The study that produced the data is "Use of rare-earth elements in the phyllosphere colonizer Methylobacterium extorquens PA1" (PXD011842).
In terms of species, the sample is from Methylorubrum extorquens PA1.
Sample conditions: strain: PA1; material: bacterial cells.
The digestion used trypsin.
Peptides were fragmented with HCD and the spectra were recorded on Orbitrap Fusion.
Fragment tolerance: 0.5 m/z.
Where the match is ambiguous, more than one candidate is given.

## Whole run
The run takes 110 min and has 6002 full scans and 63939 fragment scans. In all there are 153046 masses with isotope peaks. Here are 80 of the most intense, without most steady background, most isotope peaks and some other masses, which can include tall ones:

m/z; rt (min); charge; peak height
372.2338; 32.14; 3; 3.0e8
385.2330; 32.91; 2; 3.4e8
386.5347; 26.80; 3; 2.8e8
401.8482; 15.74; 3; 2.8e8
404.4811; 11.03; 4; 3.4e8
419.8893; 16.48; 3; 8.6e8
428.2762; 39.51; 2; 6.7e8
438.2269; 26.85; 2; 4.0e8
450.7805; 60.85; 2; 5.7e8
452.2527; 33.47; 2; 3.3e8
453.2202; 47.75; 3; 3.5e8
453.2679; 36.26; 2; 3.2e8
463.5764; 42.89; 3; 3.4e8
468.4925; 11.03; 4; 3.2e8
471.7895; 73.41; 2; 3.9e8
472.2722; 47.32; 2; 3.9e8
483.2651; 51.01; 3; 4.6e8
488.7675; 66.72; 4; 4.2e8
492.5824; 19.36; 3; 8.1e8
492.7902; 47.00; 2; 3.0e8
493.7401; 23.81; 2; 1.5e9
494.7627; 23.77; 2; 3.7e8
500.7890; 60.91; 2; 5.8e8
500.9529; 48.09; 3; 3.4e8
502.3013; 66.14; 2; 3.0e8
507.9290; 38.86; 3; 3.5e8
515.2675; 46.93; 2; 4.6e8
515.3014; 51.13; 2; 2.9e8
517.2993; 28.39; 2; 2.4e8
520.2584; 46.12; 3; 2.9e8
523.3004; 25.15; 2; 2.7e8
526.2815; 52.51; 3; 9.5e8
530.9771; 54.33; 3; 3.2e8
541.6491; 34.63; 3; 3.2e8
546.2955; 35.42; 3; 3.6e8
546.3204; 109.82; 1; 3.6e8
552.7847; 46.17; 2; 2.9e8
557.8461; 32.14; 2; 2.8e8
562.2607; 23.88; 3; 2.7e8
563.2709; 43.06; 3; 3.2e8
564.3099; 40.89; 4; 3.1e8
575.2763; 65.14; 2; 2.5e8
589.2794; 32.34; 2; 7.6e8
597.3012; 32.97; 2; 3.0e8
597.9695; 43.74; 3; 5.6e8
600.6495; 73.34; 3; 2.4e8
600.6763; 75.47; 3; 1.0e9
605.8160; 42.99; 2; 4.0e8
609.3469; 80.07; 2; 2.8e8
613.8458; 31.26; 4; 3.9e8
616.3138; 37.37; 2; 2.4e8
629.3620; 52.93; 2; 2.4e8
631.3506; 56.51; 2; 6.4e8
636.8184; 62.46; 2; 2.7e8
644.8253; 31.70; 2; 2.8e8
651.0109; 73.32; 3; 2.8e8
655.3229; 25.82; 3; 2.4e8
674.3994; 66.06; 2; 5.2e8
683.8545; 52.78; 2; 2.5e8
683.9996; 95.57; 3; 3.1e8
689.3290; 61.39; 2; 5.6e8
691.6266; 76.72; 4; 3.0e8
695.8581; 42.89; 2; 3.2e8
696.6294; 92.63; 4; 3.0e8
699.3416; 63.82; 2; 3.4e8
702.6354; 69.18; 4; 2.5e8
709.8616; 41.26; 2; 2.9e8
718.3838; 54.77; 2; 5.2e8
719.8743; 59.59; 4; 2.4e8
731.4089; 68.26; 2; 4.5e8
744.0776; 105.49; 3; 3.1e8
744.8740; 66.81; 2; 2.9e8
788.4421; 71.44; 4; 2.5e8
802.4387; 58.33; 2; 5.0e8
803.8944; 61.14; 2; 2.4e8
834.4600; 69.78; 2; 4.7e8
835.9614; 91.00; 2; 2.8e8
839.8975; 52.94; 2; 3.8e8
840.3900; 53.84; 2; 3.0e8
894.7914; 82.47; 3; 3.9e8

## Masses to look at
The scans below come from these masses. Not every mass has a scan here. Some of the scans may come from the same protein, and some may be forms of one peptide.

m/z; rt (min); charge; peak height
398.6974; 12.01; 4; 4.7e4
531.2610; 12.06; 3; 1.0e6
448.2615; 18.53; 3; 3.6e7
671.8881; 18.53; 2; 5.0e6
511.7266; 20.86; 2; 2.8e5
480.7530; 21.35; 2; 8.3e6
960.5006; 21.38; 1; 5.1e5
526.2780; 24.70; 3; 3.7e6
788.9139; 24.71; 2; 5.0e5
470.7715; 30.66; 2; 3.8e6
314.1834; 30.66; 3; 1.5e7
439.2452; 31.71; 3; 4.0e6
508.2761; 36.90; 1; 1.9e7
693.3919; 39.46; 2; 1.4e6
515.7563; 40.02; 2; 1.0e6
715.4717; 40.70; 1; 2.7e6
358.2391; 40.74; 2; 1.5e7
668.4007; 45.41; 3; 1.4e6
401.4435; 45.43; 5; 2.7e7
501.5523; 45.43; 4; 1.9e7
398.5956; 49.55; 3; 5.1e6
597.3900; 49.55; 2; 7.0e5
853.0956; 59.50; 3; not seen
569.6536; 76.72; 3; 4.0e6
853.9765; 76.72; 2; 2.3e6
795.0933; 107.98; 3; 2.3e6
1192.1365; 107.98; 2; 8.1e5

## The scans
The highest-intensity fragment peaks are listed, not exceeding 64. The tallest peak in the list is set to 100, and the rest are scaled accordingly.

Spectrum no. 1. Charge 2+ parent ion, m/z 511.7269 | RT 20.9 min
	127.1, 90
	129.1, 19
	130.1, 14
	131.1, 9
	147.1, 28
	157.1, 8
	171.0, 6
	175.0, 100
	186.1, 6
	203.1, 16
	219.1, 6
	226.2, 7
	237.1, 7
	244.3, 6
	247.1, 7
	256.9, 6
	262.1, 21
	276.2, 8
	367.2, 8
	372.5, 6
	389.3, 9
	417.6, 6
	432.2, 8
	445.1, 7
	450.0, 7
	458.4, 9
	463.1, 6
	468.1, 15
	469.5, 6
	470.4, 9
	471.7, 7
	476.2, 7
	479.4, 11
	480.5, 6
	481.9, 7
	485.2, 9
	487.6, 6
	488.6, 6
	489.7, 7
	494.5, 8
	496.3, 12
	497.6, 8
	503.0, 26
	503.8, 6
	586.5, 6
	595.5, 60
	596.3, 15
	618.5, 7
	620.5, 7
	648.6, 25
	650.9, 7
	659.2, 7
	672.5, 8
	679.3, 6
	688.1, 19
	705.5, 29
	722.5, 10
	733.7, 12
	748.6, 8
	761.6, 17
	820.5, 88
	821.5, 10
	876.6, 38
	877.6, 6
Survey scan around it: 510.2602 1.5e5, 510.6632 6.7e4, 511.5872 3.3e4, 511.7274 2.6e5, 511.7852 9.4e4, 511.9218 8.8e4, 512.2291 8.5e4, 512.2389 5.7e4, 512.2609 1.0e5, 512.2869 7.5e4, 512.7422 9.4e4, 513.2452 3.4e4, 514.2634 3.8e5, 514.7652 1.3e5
Explained peaks:
a2	175.0
y7	820.5
b8	876.6
y6	705.5
y1	147.1
precursor-H2O²⁺	503.0
y1-H2O	129.1
b2	203.1
y7+i	821.5
y3	389.3
y2	276.2
y5	618.5
b8+i	877.6
Likeliest peptide: AMDSNDLEK
Conf.: 99%
Also possible: none

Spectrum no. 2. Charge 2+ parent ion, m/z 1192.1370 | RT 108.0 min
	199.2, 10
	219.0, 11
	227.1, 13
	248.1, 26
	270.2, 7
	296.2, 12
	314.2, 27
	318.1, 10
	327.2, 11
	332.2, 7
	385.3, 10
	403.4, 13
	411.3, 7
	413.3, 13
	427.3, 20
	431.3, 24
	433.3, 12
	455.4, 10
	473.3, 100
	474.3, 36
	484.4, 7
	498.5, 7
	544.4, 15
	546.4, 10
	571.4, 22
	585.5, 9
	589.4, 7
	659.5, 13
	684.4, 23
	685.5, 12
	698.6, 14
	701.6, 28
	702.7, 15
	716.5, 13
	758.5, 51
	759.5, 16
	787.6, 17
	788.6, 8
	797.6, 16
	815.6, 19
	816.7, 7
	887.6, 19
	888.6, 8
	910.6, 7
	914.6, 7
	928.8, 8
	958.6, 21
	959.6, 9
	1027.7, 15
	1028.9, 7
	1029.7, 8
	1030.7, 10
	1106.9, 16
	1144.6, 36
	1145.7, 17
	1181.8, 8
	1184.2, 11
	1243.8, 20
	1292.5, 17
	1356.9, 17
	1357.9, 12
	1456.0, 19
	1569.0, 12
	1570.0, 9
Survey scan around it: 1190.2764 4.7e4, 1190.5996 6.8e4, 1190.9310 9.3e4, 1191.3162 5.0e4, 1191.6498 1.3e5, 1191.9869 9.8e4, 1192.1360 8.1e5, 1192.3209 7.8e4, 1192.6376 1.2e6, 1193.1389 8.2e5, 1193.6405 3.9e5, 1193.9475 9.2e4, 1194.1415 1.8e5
Explained peaks:
y4	473.3
y7	758.5
y11	1144.6
y4+i	474.3
y6	701.6
b3	314.2
y2	248.1
y6-NH3	684.4
y9	958.6
y12	1243.8
b4-H2O	427.3
b8	815.6
y14	1456.0
y8	887.6
y11+i	1145.7
y13	1356.9
a8	787.6
y7+i	759.5
b8-H2O	797.6
b5	544.4
y6+i	702.7
b10	1027.7
b7-H2O	698.6
b2	227.1
b6	659.5
b7	716.5
y15	1569.0
y6-NH3+i	685.5
y13+i	1357.9
b3-H2O	296.2
a2	199.2
y4-H2O	455.4
y9+i	959.6
y15+i	1570.0
b9	928.8
y10	1029.7
y8+i	888.6
b8+i	816.7
b9-H2O	910.6
b10+i	1028.9
Likeliest peptide: ILSMVDGVIVLVDAAEGPMPQTK
Conf.: 99%
Also possible: none

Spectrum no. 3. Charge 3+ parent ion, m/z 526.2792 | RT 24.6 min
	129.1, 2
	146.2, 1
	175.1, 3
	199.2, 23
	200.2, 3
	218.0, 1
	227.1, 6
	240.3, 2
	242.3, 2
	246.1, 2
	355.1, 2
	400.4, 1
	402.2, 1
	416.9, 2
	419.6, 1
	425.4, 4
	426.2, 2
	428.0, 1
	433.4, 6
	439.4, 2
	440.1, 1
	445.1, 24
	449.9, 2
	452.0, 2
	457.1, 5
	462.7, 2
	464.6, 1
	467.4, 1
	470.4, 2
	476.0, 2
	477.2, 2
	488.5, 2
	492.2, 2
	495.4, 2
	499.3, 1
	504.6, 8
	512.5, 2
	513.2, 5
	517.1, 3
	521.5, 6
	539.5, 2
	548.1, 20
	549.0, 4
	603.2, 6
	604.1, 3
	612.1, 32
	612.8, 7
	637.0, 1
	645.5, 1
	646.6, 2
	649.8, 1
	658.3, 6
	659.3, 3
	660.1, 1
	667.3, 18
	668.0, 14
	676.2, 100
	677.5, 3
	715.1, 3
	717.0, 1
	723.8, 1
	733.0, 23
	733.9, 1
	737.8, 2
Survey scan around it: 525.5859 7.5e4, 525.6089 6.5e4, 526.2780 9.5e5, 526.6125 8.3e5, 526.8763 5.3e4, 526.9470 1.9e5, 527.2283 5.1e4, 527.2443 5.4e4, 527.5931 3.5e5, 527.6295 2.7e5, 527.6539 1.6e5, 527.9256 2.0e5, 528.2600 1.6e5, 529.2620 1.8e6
Explained peaks:
y11²⁺	676.2
y10²⁺	612.1
y11-H2O³⁺	445.1
a2	199.2
y9²⁺	548.1
y11-H2O²⁺ or y11-NH3²⁺	667.3
y8²⁺	504.6
b2	227.1
y6²⁺	425.4
y1	175.1
Likeliest peptide: LLQQSGTFRENQR
Conf.: 95%
Also possible: none

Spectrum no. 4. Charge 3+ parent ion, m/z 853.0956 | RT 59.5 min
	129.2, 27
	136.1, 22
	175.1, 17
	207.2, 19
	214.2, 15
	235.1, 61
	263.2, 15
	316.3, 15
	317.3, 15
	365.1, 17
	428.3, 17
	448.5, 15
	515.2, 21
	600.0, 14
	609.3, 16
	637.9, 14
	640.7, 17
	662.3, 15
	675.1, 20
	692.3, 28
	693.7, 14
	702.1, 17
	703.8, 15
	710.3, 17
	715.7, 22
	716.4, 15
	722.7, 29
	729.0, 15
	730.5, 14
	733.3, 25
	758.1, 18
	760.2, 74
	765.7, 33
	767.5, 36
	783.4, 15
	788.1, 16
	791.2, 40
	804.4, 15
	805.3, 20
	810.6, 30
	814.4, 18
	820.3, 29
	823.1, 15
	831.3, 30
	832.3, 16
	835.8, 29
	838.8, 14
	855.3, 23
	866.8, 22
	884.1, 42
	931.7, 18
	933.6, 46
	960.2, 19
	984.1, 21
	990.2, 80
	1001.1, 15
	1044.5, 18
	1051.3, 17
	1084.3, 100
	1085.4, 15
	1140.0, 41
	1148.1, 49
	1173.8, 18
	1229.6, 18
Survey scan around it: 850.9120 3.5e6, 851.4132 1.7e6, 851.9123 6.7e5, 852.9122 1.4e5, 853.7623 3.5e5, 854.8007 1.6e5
Explained peaks:
y19²⁺	1084.3
y17²⁺	990.2
a2	235.1
y20²⁺	1148.1
y16²⁺	933.6
y15²⁺	884.1
y13²⁺	791.2
y20³⁺	765.7
b8-NH3	831.3
y12²⁺	722.7
y21³⁺ or a8	820.3
b6	692.3
y1-H2O	129.2
Imm-Y	136.1
b17-H2O²⁺	984.1
y10	1173.8
y21²⁺	1229.6
y9	1044.5
b8-NH3+i	832.3
b2	263.2
Likeliest peptide: VYQGMIVGEHNRENDLEVN[Deamidated]VLK
Conf.: 60%
Also possible: VYQGMIVGEHNREN[Deamidated]DLEVNVLK - 20%; VYQGMIVGEHN[Deamidated]RENDLEVNVLK - 5%
These differ only in where the modification sits.

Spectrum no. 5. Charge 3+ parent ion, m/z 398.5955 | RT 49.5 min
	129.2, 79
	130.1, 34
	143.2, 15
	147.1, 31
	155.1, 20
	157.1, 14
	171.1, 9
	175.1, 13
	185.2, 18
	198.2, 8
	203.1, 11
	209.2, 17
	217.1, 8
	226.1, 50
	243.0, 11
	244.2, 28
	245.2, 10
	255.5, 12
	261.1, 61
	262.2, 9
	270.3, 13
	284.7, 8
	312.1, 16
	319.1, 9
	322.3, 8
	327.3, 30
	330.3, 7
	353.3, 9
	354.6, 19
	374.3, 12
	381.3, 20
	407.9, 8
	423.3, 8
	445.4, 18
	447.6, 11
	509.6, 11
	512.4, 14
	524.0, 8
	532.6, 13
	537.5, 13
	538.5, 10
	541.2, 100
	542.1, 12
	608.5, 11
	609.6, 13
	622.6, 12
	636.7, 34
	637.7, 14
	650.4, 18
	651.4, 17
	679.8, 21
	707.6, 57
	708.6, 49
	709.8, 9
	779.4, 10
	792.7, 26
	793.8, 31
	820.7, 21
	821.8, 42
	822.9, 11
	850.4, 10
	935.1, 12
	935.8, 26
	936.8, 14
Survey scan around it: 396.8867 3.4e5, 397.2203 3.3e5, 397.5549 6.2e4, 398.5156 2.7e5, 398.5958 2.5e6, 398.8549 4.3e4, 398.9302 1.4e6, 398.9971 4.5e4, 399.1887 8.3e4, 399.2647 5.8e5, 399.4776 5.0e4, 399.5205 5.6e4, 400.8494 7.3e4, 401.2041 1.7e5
Explained peaks:
y10²⁺	541.2
y1-H2O	129.2
y2	261.1
y1	147.1
b8	820.7
y4	445.4
b6	650.4
y9²⁺	512.4
b5	537.5
y3	374.3
y2-H2O	243.0
b2	171.1
b4-NH3	423.3
Likeliest peptide: IGLRPIVAINK
Conf.: 99%
Also possible: none

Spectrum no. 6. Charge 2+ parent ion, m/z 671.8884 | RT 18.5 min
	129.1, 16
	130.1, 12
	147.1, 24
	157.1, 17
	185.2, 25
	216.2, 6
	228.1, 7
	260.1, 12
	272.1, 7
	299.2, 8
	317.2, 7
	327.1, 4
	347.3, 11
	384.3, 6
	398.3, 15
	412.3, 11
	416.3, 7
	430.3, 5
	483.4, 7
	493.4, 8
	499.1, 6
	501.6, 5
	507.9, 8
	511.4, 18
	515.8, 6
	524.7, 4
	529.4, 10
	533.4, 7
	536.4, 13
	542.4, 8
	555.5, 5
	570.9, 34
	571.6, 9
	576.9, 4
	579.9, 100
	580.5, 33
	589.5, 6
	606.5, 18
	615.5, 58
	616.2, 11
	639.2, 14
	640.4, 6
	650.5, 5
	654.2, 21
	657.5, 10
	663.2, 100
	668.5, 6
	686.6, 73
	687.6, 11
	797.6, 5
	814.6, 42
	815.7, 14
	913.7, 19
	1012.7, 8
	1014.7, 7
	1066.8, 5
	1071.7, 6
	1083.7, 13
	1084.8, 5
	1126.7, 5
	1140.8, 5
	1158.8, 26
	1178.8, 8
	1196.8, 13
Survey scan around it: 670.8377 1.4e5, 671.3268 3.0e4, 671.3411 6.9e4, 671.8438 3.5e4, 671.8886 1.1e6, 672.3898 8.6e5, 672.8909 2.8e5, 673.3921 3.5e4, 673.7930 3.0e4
Explained peaks:
y11²⁺	579.9
precursor-H2O²⁺	663.2
y6	686.6
y12²⁺	615.5
y7	814.6
y11-H2O²⁺	570.9
y11	1158.8
b2	185.2
y1	147.1
y8	913.7
b6-H2O	511.4
y12-H2O²⁺	606.5
y7+i	815.7
b11	1083.7
b12	1196.8
y10²⁺	536.4
b5-H2O	412.3
y6+i	687.6
y3	347.3
b6	529.4
b7	657.5
b11²⁺	542.4
y9²⁺	507.9
b12-H2O	1178.8
y9	1014.7
y5	589.5
y10	1071.7
y6-H2O	668.5
y7-NH3	797.6
b5	430.3
y11-H2O	1140.8
b11+i	1084.8
b11-NH3	1066.8
Likeliest peptide: IASGTVKPNQSIK
Conf.: 99%
Also possible: none

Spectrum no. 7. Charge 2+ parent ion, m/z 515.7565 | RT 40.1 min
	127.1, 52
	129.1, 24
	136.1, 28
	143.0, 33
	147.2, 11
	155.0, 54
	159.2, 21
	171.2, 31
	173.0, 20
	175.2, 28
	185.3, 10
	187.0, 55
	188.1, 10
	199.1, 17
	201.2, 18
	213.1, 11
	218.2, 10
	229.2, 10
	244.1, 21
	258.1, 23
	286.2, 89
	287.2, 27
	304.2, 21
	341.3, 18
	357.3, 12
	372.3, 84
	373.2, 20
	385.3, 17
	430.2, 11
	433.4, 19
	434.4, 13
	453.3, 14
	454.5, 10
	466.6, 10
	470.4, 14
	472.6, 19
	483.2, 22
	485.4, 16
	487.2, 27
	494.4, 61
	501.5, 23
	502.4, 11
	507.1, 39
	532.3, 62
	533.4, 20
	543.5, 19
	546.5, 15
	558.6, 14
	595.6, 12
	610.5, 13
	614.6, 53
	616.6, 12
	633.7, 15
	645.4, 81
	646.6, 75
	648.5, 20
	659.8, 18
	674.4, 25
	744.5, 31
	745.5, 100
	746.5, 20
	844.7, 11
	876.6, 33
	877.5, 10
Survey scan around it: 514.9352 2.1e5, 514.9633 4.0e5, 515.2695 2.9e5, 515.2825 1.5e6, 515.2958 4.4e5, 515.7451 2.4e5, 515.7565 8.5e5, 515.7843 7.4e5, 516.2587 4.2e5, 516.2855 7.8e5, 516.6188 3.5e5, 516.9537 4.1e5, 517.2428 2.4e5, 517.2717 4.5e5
Explained peaks:
y7	745.5
b3	286.2
y4	372.3
b2	155.0
y6	614.6
a2	127.1
precursor-H2O²⁺	507.1
y8	876.6
y5	501.5
a3	258.1
y7+i	746.5
y4+i	373.2
y2-NH3	201.2
y1	147.2
y8+i	877.5
y2	218.2
Likeliest peptide: GPMMIEPGAK
Conf.: 99%
Also possible: none

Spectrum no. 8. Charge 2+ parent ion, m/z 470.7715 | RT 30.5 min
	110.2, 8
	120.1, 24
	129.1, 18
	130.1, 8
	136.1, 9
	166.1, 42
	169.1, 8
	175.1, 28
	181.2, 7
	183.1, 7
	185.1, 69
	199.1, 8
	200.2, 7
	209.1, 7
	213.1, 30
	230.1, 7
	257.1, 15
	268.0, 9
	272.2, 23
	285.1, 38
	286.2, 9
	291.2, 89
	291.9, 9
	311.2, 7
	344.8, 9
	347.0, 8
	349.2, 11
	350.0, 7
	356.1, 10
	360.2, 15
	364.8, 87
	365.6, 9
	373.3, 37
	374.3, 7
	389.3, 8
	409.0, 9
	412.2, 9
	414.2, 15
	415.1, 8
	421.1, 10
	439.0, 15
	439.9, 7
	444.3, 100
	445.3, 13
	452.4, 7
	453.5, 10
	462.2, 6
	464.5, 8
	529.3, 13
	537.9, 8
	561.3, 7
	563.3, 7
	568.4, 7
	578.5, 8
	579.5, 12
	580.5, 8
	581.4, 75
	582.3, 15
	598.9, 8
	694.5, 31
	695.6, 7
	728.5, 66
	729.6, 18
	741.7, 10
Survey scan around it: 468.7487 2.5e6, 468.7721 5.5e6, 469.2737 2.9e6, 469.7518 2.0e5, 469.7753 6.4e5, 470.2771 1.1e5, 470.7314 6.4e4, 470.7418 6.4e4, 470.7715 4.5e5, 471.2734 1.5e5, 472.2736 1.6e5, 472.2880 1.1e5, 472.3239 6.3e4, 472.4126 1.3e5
Explained peaks:
y4	444.3
y5²⁺	291.2
y6²⁺	364.8
y5	581.4
a2	185.1
y6	728.5
y3	373.3
b2	213.1
y1	175.1
Imm-F	120.1
y6+i	729.6
y7²⁺	414.2
y5+i	582.3
b3	360.2
y4+i	445.3
Imm-H	110.2
b5	568.4
y3+i	374.3
y5-H2O	563.3
Likeliest peptide: LVFHAPTR
Conf.: 99%
Also possible: none

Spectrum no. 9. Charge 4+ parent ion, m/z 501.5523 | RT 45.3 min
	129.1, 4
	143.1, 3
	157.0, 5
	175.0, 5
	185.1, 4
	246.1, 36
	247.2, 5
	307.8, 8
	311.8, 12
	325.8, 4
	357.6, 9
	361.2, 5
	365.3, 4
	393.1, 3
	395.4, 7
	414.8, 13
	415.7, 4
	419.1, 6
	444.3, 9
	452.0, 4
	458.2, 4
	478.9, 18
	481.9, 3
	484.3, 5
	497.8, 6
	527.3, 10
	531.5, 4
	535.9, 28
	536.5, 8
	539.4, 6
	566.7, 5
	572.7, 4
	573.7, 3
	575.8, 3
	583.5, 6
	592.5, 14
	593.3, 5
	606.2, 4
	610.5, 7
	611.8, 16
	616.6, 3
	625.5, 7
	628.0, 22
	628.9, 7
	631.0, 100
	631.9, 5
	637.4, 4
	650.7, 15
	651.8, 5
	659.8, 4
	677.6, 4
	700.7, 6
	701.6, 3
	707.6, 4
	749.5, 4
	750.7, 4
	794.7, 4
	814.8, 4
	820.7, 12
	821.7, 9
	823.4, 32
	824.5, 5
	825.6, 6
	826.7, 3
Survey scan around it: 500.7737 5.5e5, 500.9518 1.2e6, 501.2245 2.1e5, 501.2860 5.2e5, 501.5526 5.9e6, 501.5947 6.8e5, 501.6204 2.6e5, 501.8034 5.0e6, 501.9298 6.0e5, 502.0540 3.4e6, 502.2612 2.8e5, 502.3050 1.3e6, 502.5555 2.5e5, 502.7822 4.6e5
Explained peaks:
y17³⁺	631.0
y2	246.1
y9²⁺	535.9
y11²⁺	628.0
y8²⁺	478.9
y16³⁺	611.8
b6	650.7
y10²⁺	592.5
y7²⁺	414.8
b8	820.7
y9³⁺	357.6
b6+i	651.8
y3	361.2
y12²⁺	677.6
b7	749.5
Likeliest peptide: IGLRPIVAINKVDRPDAR
Conf.: 99%
Also possible: none

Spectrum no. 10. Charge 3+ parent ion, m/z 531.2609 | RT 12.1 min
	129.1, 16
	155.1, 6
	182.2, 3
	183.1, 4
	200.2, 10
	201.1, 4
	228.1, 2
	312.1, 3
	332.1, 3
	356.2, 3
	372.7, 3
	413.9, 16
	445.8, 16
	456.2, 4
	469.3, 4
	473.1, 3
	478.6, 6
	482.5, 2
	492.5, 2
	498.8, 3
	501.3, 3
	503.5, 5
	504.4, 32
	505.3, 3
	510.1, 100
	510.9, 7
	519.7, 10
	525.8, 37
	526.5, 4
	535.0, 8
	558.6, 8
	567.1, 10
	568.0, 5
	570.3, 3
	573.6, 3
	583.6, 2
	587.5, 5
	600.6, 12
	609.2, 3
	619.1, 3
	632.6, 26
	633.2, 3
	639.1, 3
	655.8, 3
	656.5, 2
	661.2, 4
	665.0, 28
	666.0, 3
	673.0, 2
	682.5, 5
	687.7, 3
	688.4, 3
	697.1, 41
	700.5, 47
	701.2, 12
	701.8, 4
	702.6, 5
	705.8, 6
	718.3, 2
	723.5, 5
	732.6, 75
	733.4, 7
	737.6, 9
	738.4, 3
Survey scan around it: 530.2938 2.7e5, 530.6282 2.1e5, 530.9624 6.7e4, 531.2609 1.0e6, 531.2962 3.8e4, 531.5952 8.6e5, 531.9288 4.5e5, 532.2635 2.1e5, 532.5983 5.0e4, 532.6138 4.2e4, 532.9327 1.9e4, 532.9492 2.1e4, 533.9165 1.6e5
Explained peaks:
y9²⁺	510.1
y13²⁺	732.6
b13-H2O²⁺	700.5
y12²⁺	697.1
y11²⁺	632.6
y8²⁺	445.8
y10²⁺	567.1
b2	200.2
Likeliest peptide: KAEMIEM[Oxidation]RPSGGNR
Conf.: 95%
Also possible: none

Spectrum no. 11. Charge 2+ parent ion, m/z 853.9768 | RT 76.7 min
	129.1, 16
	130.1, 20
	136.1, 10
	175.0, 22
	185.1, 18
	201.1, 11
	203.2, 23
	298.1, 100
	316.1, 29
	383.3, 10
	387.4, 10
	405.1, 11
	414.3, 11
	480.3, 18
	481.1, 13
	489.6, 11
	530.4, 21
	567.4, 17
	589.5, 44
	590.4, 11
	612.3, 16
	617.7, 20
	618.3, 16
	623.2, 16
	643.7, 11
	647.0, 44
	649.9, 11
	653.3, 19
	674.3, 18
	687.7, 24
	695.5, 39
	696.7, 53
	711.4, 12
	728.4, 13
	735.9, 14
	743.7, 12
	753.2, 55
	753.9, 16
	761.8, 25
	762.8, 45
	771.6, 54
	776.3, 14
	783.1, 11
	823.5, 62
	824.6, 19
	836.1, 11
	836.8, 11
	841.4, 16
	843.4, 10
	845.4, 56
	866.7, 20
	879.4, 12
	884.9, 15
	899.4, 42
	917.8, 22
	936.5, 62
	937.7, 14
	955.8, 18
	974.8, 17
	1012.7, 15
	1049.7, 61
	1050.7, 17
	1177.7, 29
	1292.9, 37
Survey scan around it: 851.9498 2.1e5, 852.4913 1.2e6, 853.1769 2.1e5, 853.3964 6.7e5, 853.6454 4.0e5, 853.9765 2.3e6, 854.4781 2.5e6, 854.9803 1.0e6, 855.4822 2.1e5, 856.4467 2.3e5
Explained peaks:
b3-H2O	298.1
y8	936.5
y7	823.5
y9	1049.7
precursor-H2O²⁺	845.4
y13²⁺	753.2
b7	771.6
y12²⁺	696.7
y11²⁺	647.0
y10²⁺	589.5
y6	695.5
y11	1292.9
b3	316.1
y10	1177.7
b2	203.2
y1 or a2	175.0
b5	530.4
y7+i	824.6
b2-H2O	185.1
y4	480.3
y5	567.4
y9+i	1050.7
b9	1012.7
y8+i	937.7
a4	387.4
Likeliest peptide: TTLVDKLLQQSGTFR
Conf.: 99%
Also possible: none

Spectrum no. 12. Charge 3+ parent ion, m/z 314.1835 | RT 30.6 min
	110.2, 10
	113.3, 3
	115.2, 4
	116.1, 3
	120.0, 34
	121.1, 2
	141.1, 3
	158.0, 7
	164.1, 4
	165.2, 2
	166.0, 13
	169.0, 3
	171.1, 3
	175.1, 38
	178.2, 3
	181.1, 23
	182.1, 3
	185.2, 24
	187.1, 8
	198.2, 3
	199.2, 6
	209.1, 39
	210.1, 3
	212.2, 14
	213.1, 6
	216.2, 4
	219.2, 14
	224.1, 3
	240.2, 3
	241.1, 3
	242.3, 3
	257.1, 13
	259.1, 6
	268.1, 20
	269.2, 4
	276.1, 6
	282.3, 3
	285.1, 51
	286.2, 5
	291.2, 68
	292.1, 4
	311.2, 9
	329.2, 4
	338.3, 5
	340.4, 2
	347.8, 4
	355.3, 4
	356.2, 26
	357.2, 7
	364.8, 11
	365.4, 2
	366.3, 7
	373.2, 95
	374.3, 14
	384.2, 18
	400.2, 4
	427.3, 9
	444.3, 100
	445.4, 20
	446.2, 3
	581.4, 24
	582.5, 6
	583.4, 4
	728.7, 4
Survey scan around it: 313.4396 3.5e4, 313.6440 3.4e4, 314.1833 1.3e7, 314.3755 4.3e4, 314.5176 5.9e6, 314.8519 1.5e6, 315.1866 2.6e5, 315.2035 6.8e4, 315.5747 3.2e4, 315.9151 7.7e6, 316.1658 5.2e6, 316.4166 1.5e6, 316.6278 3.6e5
The same neutral mass as scan 8, at another charge and at about the same time. Shared peaks include scan 8's y1, y3, y4, y5, y5²⁺ and y6²⁺.
Explained peaks:
y4	444.3
y3	373.2
y5²⁺	291.2
b5²⁺	285.1
y1	175.1
Imm-F	120.0
y5	581.4
a2	185.2
y4+i	445.4
y3+i	374.3
y6²⁺	364.8
Imm-H	110.2
y4-NH3	427.3
y3²⁺	187.1
y2	276.1
y5+i	582.5
Likeliest peptide: LVFHAPTR
Conf.: 99%
Also possible: none

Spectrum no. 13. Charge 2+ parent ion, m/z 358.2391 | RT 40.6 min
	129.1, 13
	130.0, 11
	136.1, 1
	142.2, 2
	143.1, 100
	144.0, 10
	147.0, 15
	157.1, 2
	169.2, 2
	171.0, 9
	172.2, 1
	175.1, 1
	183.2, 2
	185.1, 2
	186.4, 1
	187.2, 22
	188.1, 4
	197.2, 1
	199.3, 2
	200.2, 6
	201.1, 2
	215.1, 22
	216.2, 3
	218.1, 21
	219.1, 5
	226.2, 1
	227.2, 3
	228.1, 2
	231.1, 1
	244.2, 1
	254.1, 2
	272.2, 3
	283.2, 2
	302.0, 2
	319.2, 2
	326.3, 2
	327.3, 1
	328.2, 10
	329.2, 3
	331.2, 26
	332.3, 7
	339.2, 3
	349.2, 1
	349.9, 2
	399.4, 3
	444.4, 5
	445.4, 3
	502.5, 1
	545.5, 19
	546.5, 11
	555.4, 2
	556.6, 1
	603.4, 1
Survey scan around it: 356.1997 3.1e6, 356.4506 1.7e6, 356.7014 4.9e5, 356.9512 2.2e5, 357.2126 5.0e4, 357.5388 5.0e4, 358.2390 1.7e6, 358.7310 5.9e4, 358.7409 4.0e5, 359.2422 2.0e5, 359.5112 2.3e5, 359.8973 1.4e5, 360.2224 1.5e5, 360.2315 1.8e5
Explained peaks:
a2	143.1
y3	331.2
y2	218.1
y5	545.5
y1	147.0
y1-H2O	129.1
b2	171.0
y2-H2O	200.2
y4	444.4
b3	272.2
b3-H2O	254.1
Likeliest peptide: GITILAK
Conf.: 95%
Also possible: none

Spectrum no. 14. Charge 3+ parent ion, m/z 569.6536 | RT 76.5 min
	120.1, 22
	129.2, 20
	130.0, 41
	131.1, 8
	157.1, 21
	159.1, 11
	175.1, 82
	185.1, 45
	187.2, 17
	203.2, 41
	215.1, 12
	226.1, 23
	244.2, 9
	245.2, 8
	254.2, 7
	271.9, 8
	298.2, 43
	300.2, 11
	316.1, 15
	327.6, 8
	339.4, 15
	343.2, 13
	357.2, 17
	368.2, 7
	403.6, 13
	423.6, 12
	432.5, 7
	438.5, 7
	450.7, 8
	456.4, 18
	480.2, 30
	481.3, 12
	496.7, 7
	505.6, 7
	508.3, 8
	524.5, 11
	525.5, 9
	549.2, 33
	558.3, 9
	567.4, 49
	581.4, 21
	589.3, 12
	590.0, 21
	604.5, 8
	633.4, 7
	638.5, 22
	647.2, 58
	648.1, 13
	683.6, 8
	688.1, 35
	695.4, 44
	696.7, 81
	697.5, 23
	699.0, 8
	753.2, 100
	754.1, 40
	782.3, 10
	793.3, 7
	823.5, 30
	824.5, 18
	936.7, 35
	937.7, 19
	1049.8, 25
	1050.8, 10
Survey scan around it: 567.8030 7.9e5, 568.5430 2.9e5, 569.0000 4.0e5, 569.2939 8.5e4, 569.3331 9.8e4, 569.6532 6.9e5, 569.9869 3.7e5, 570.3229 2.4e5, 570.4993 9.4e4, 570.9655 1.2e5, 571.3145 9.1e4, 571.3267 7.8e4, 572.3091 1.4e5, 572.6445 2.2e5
Same neutral mass as scan 11, in a different charge state and at about the same time. The peaks in common include that scan's y6, y7, y8, y9, y10²⁺, y11²⁺, y12²⁺ and y13²⁺.
Explained peaks:
y13²⁺	753.2
y1	175.1
y12²⁺	696.7
y11²⁺	647.2
y5	567.4
y6	695.4
b3-H2O	298.2
b2	203.2
y8	936.7
y4	480.2
y7	823.5
y9	1049.8
Imm-F	120.1
y8+i	937.7
y7+i	824.5
y4+i	481.3
y10²⁺	589.3
y9+i	1050.8
Likeliest peptide: TTLVDKLLQQSGTFR
Conf.: 99%
Also possible: none

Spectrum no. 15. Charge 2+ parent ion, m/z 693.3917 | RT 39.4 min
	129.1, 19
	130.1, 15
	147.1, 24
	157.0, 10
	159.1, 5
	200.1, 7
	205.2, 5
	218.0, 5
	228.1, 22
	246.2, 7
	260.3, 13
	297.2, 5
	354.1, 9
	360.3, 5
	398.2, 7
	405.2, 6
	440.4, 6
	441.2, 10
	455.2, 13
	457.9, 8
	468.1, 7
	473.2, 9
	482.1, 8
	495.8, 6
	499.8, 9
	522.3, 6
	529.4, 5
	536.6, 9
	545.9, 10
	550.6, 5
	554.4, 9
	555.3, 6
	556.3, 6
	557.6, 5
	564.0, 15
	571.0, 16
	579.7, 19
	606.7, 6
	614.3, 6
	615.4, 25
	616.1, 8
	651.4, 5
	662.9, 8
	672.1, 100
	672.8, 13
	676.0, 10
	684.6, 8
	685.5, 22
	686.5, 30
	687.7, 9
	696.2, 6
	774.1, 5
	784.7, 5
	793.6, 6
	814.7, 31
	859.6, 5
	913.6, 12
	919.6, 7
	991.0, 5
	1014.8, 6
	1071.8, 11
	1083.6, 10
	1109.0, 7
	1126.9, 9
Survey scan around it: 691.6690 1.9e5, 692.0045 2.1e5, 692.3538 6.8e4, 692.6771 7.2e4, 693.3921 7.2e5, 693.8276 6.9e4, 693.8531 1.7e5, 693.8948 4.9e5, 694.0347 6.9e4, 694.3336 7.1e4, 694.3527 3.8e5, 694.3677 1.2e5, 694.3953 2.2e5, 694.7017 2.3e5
Against scan 6, the neutral mass is about 43.01 Da heavier. Shared peaks include that scan's y1, y6, y7, y8, y9, y10, y10²⁺ and y12²⁺. Shifted by that mass, divided by the ion's charge: scan 6's b2 to 228.1, b5 to 473.2, b11 to 1126.9, b11²⁺ to 564.0.
Explained peaks:
y7	814.7
y6	686.5
y12²⁺	615.4
y1	147.1
b2	228.1
a1 or y1-H2O	129.1
b11²⁺	564.0
b5-H2O	455.2
y2	260.3
y8	913.6
y10	1071.8
b1	157.0
b6-H2O	554.4
b4-H2O	354.1
b5	473.2
b11	1126.9
y10²⁺	536.6
precursor-H2O²⁺	684.6
a2	200.1
y9	1014.8
b3-H2O	297.2
Likeliest peptide: [Carbamyl]-IASGTVKPNQSIK
Conf.: 85%
Also possible: none

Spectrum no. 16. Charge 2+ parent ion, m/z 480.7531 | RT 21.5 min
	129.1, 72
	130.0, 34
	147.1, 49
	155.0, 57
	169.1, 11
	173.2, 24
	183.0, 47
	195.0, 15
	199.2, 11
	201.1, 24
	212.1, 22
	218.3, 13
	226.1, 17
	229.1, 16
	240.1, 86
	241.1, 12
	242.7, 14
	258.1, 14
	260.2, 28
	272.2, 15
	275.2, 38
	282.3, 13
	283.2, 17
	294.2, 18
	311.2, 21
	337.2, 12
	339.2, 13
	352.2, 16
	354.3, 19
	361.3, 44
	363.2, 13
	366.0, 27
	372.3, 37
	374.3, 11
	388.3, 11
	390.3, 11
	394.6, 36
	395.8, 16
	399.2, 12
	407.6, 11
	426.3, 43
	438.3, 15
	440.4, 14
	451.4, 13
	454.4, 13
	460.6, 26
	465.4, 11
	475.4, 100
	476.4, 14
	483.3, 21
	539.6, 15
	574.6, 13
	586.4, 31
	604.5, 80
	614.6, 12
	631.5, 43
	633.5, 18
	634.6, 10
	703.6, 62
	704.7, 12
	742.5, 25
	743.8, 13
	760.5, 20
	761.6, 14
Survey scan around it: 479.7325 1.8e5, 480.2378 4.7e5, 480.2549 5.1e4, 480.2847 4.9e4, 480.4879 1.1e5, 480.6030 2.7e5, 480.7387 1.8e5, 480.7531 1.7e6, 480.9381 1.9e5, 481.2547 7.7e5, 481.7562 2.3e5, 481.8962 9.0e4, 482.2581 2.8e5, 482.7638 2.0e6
Explained peaks:
y1-H2O	129.1
y1	147.1
b2-H2O	183.0
y3	361.3
y6	631.5
y2	260.2
b2	201.1
a2	173.2
y7	760.5
y5	574.6
Likeliest peptide: EAEGNVTLK
Conf.: 99%
Also possible: none

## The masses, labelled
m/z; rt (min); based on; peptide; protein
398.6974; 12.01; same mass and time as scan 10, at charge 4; KAEMIEM[Oxidation]RPSGGNR; typA
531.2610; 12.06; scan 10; KAEMIEM[Oxidation]RPSGGNR; typA
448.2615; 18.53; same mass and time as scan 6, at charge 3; IASGTVKPNQSIK; typA
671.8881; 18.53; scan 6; IASGTVKPNQSIK; typA
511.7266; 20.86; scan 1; AMDSNDLEK; typA
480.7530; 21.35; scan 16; EAEGNVTLK; typA
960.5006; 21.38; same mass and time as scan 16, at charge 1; EAEGNVTLK; typA
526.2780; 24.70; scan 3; LLQQSGTFRENQR; typA
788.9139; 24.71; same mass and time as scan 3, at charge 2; LLQQSGTFRENQR; typA
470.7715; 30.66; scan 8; LVFHAPTR; typA
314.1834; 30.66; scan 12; LVFHAPTR; typA
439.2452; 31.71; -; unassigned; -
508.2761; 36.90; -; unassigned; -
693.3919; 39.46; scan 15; [Carbamyl]-IASGTVKPNQSIK; typA
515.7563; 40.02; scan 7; GPMMIEPGAK; typA
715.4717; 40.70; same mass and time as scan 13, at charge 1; GITILAK; typA
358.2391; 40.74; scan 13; GITILAK; typA
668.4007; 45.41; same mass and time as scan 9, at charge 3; IGLRPIVAINKVDRPDAR; typA
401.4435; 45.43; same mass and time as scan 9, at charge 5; IGLRPIVAINKVDRPDAR; typA
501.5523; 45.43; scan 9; IGLRPIVAINKVDRPDAR; typA
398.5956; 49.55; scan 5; IGLRPIVAINK; typA
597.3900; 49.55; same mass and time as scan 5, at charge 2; IGLRPIVAINK; typA
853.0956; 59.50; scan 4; VYQGMIVGEHNRENDLEVN[Deamidated]VLK (site uncertain); typA
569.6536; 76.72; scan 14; TTLVDKLLQQSGTFR; typA
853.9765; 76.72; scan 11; TTLVDKLLQQSGTFR; typA
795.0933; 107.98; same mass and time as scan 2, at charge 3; ILSMVDGVIVLVDAAEGPMPQTK; typA
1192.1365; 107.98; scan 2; ILSMVDGVIVLVDAAEGPMPQTK; typA

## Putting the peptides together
- Scans 1, 2, 3, 4, 5, 6, 7, 8, 9, 10, 11, 12, 13, 14, 15 and 16: 13 peptides of Large ribosomal subunit assembly factor BipA (typA, A0A1S1P7R4, Methylorubrum extorquens). These scans cover residues 17-35, 40-48, 51-57, 86-108, 117-134, 224-236, 337-345, 423-436, 439-446 and 507-538 of its 608 residues.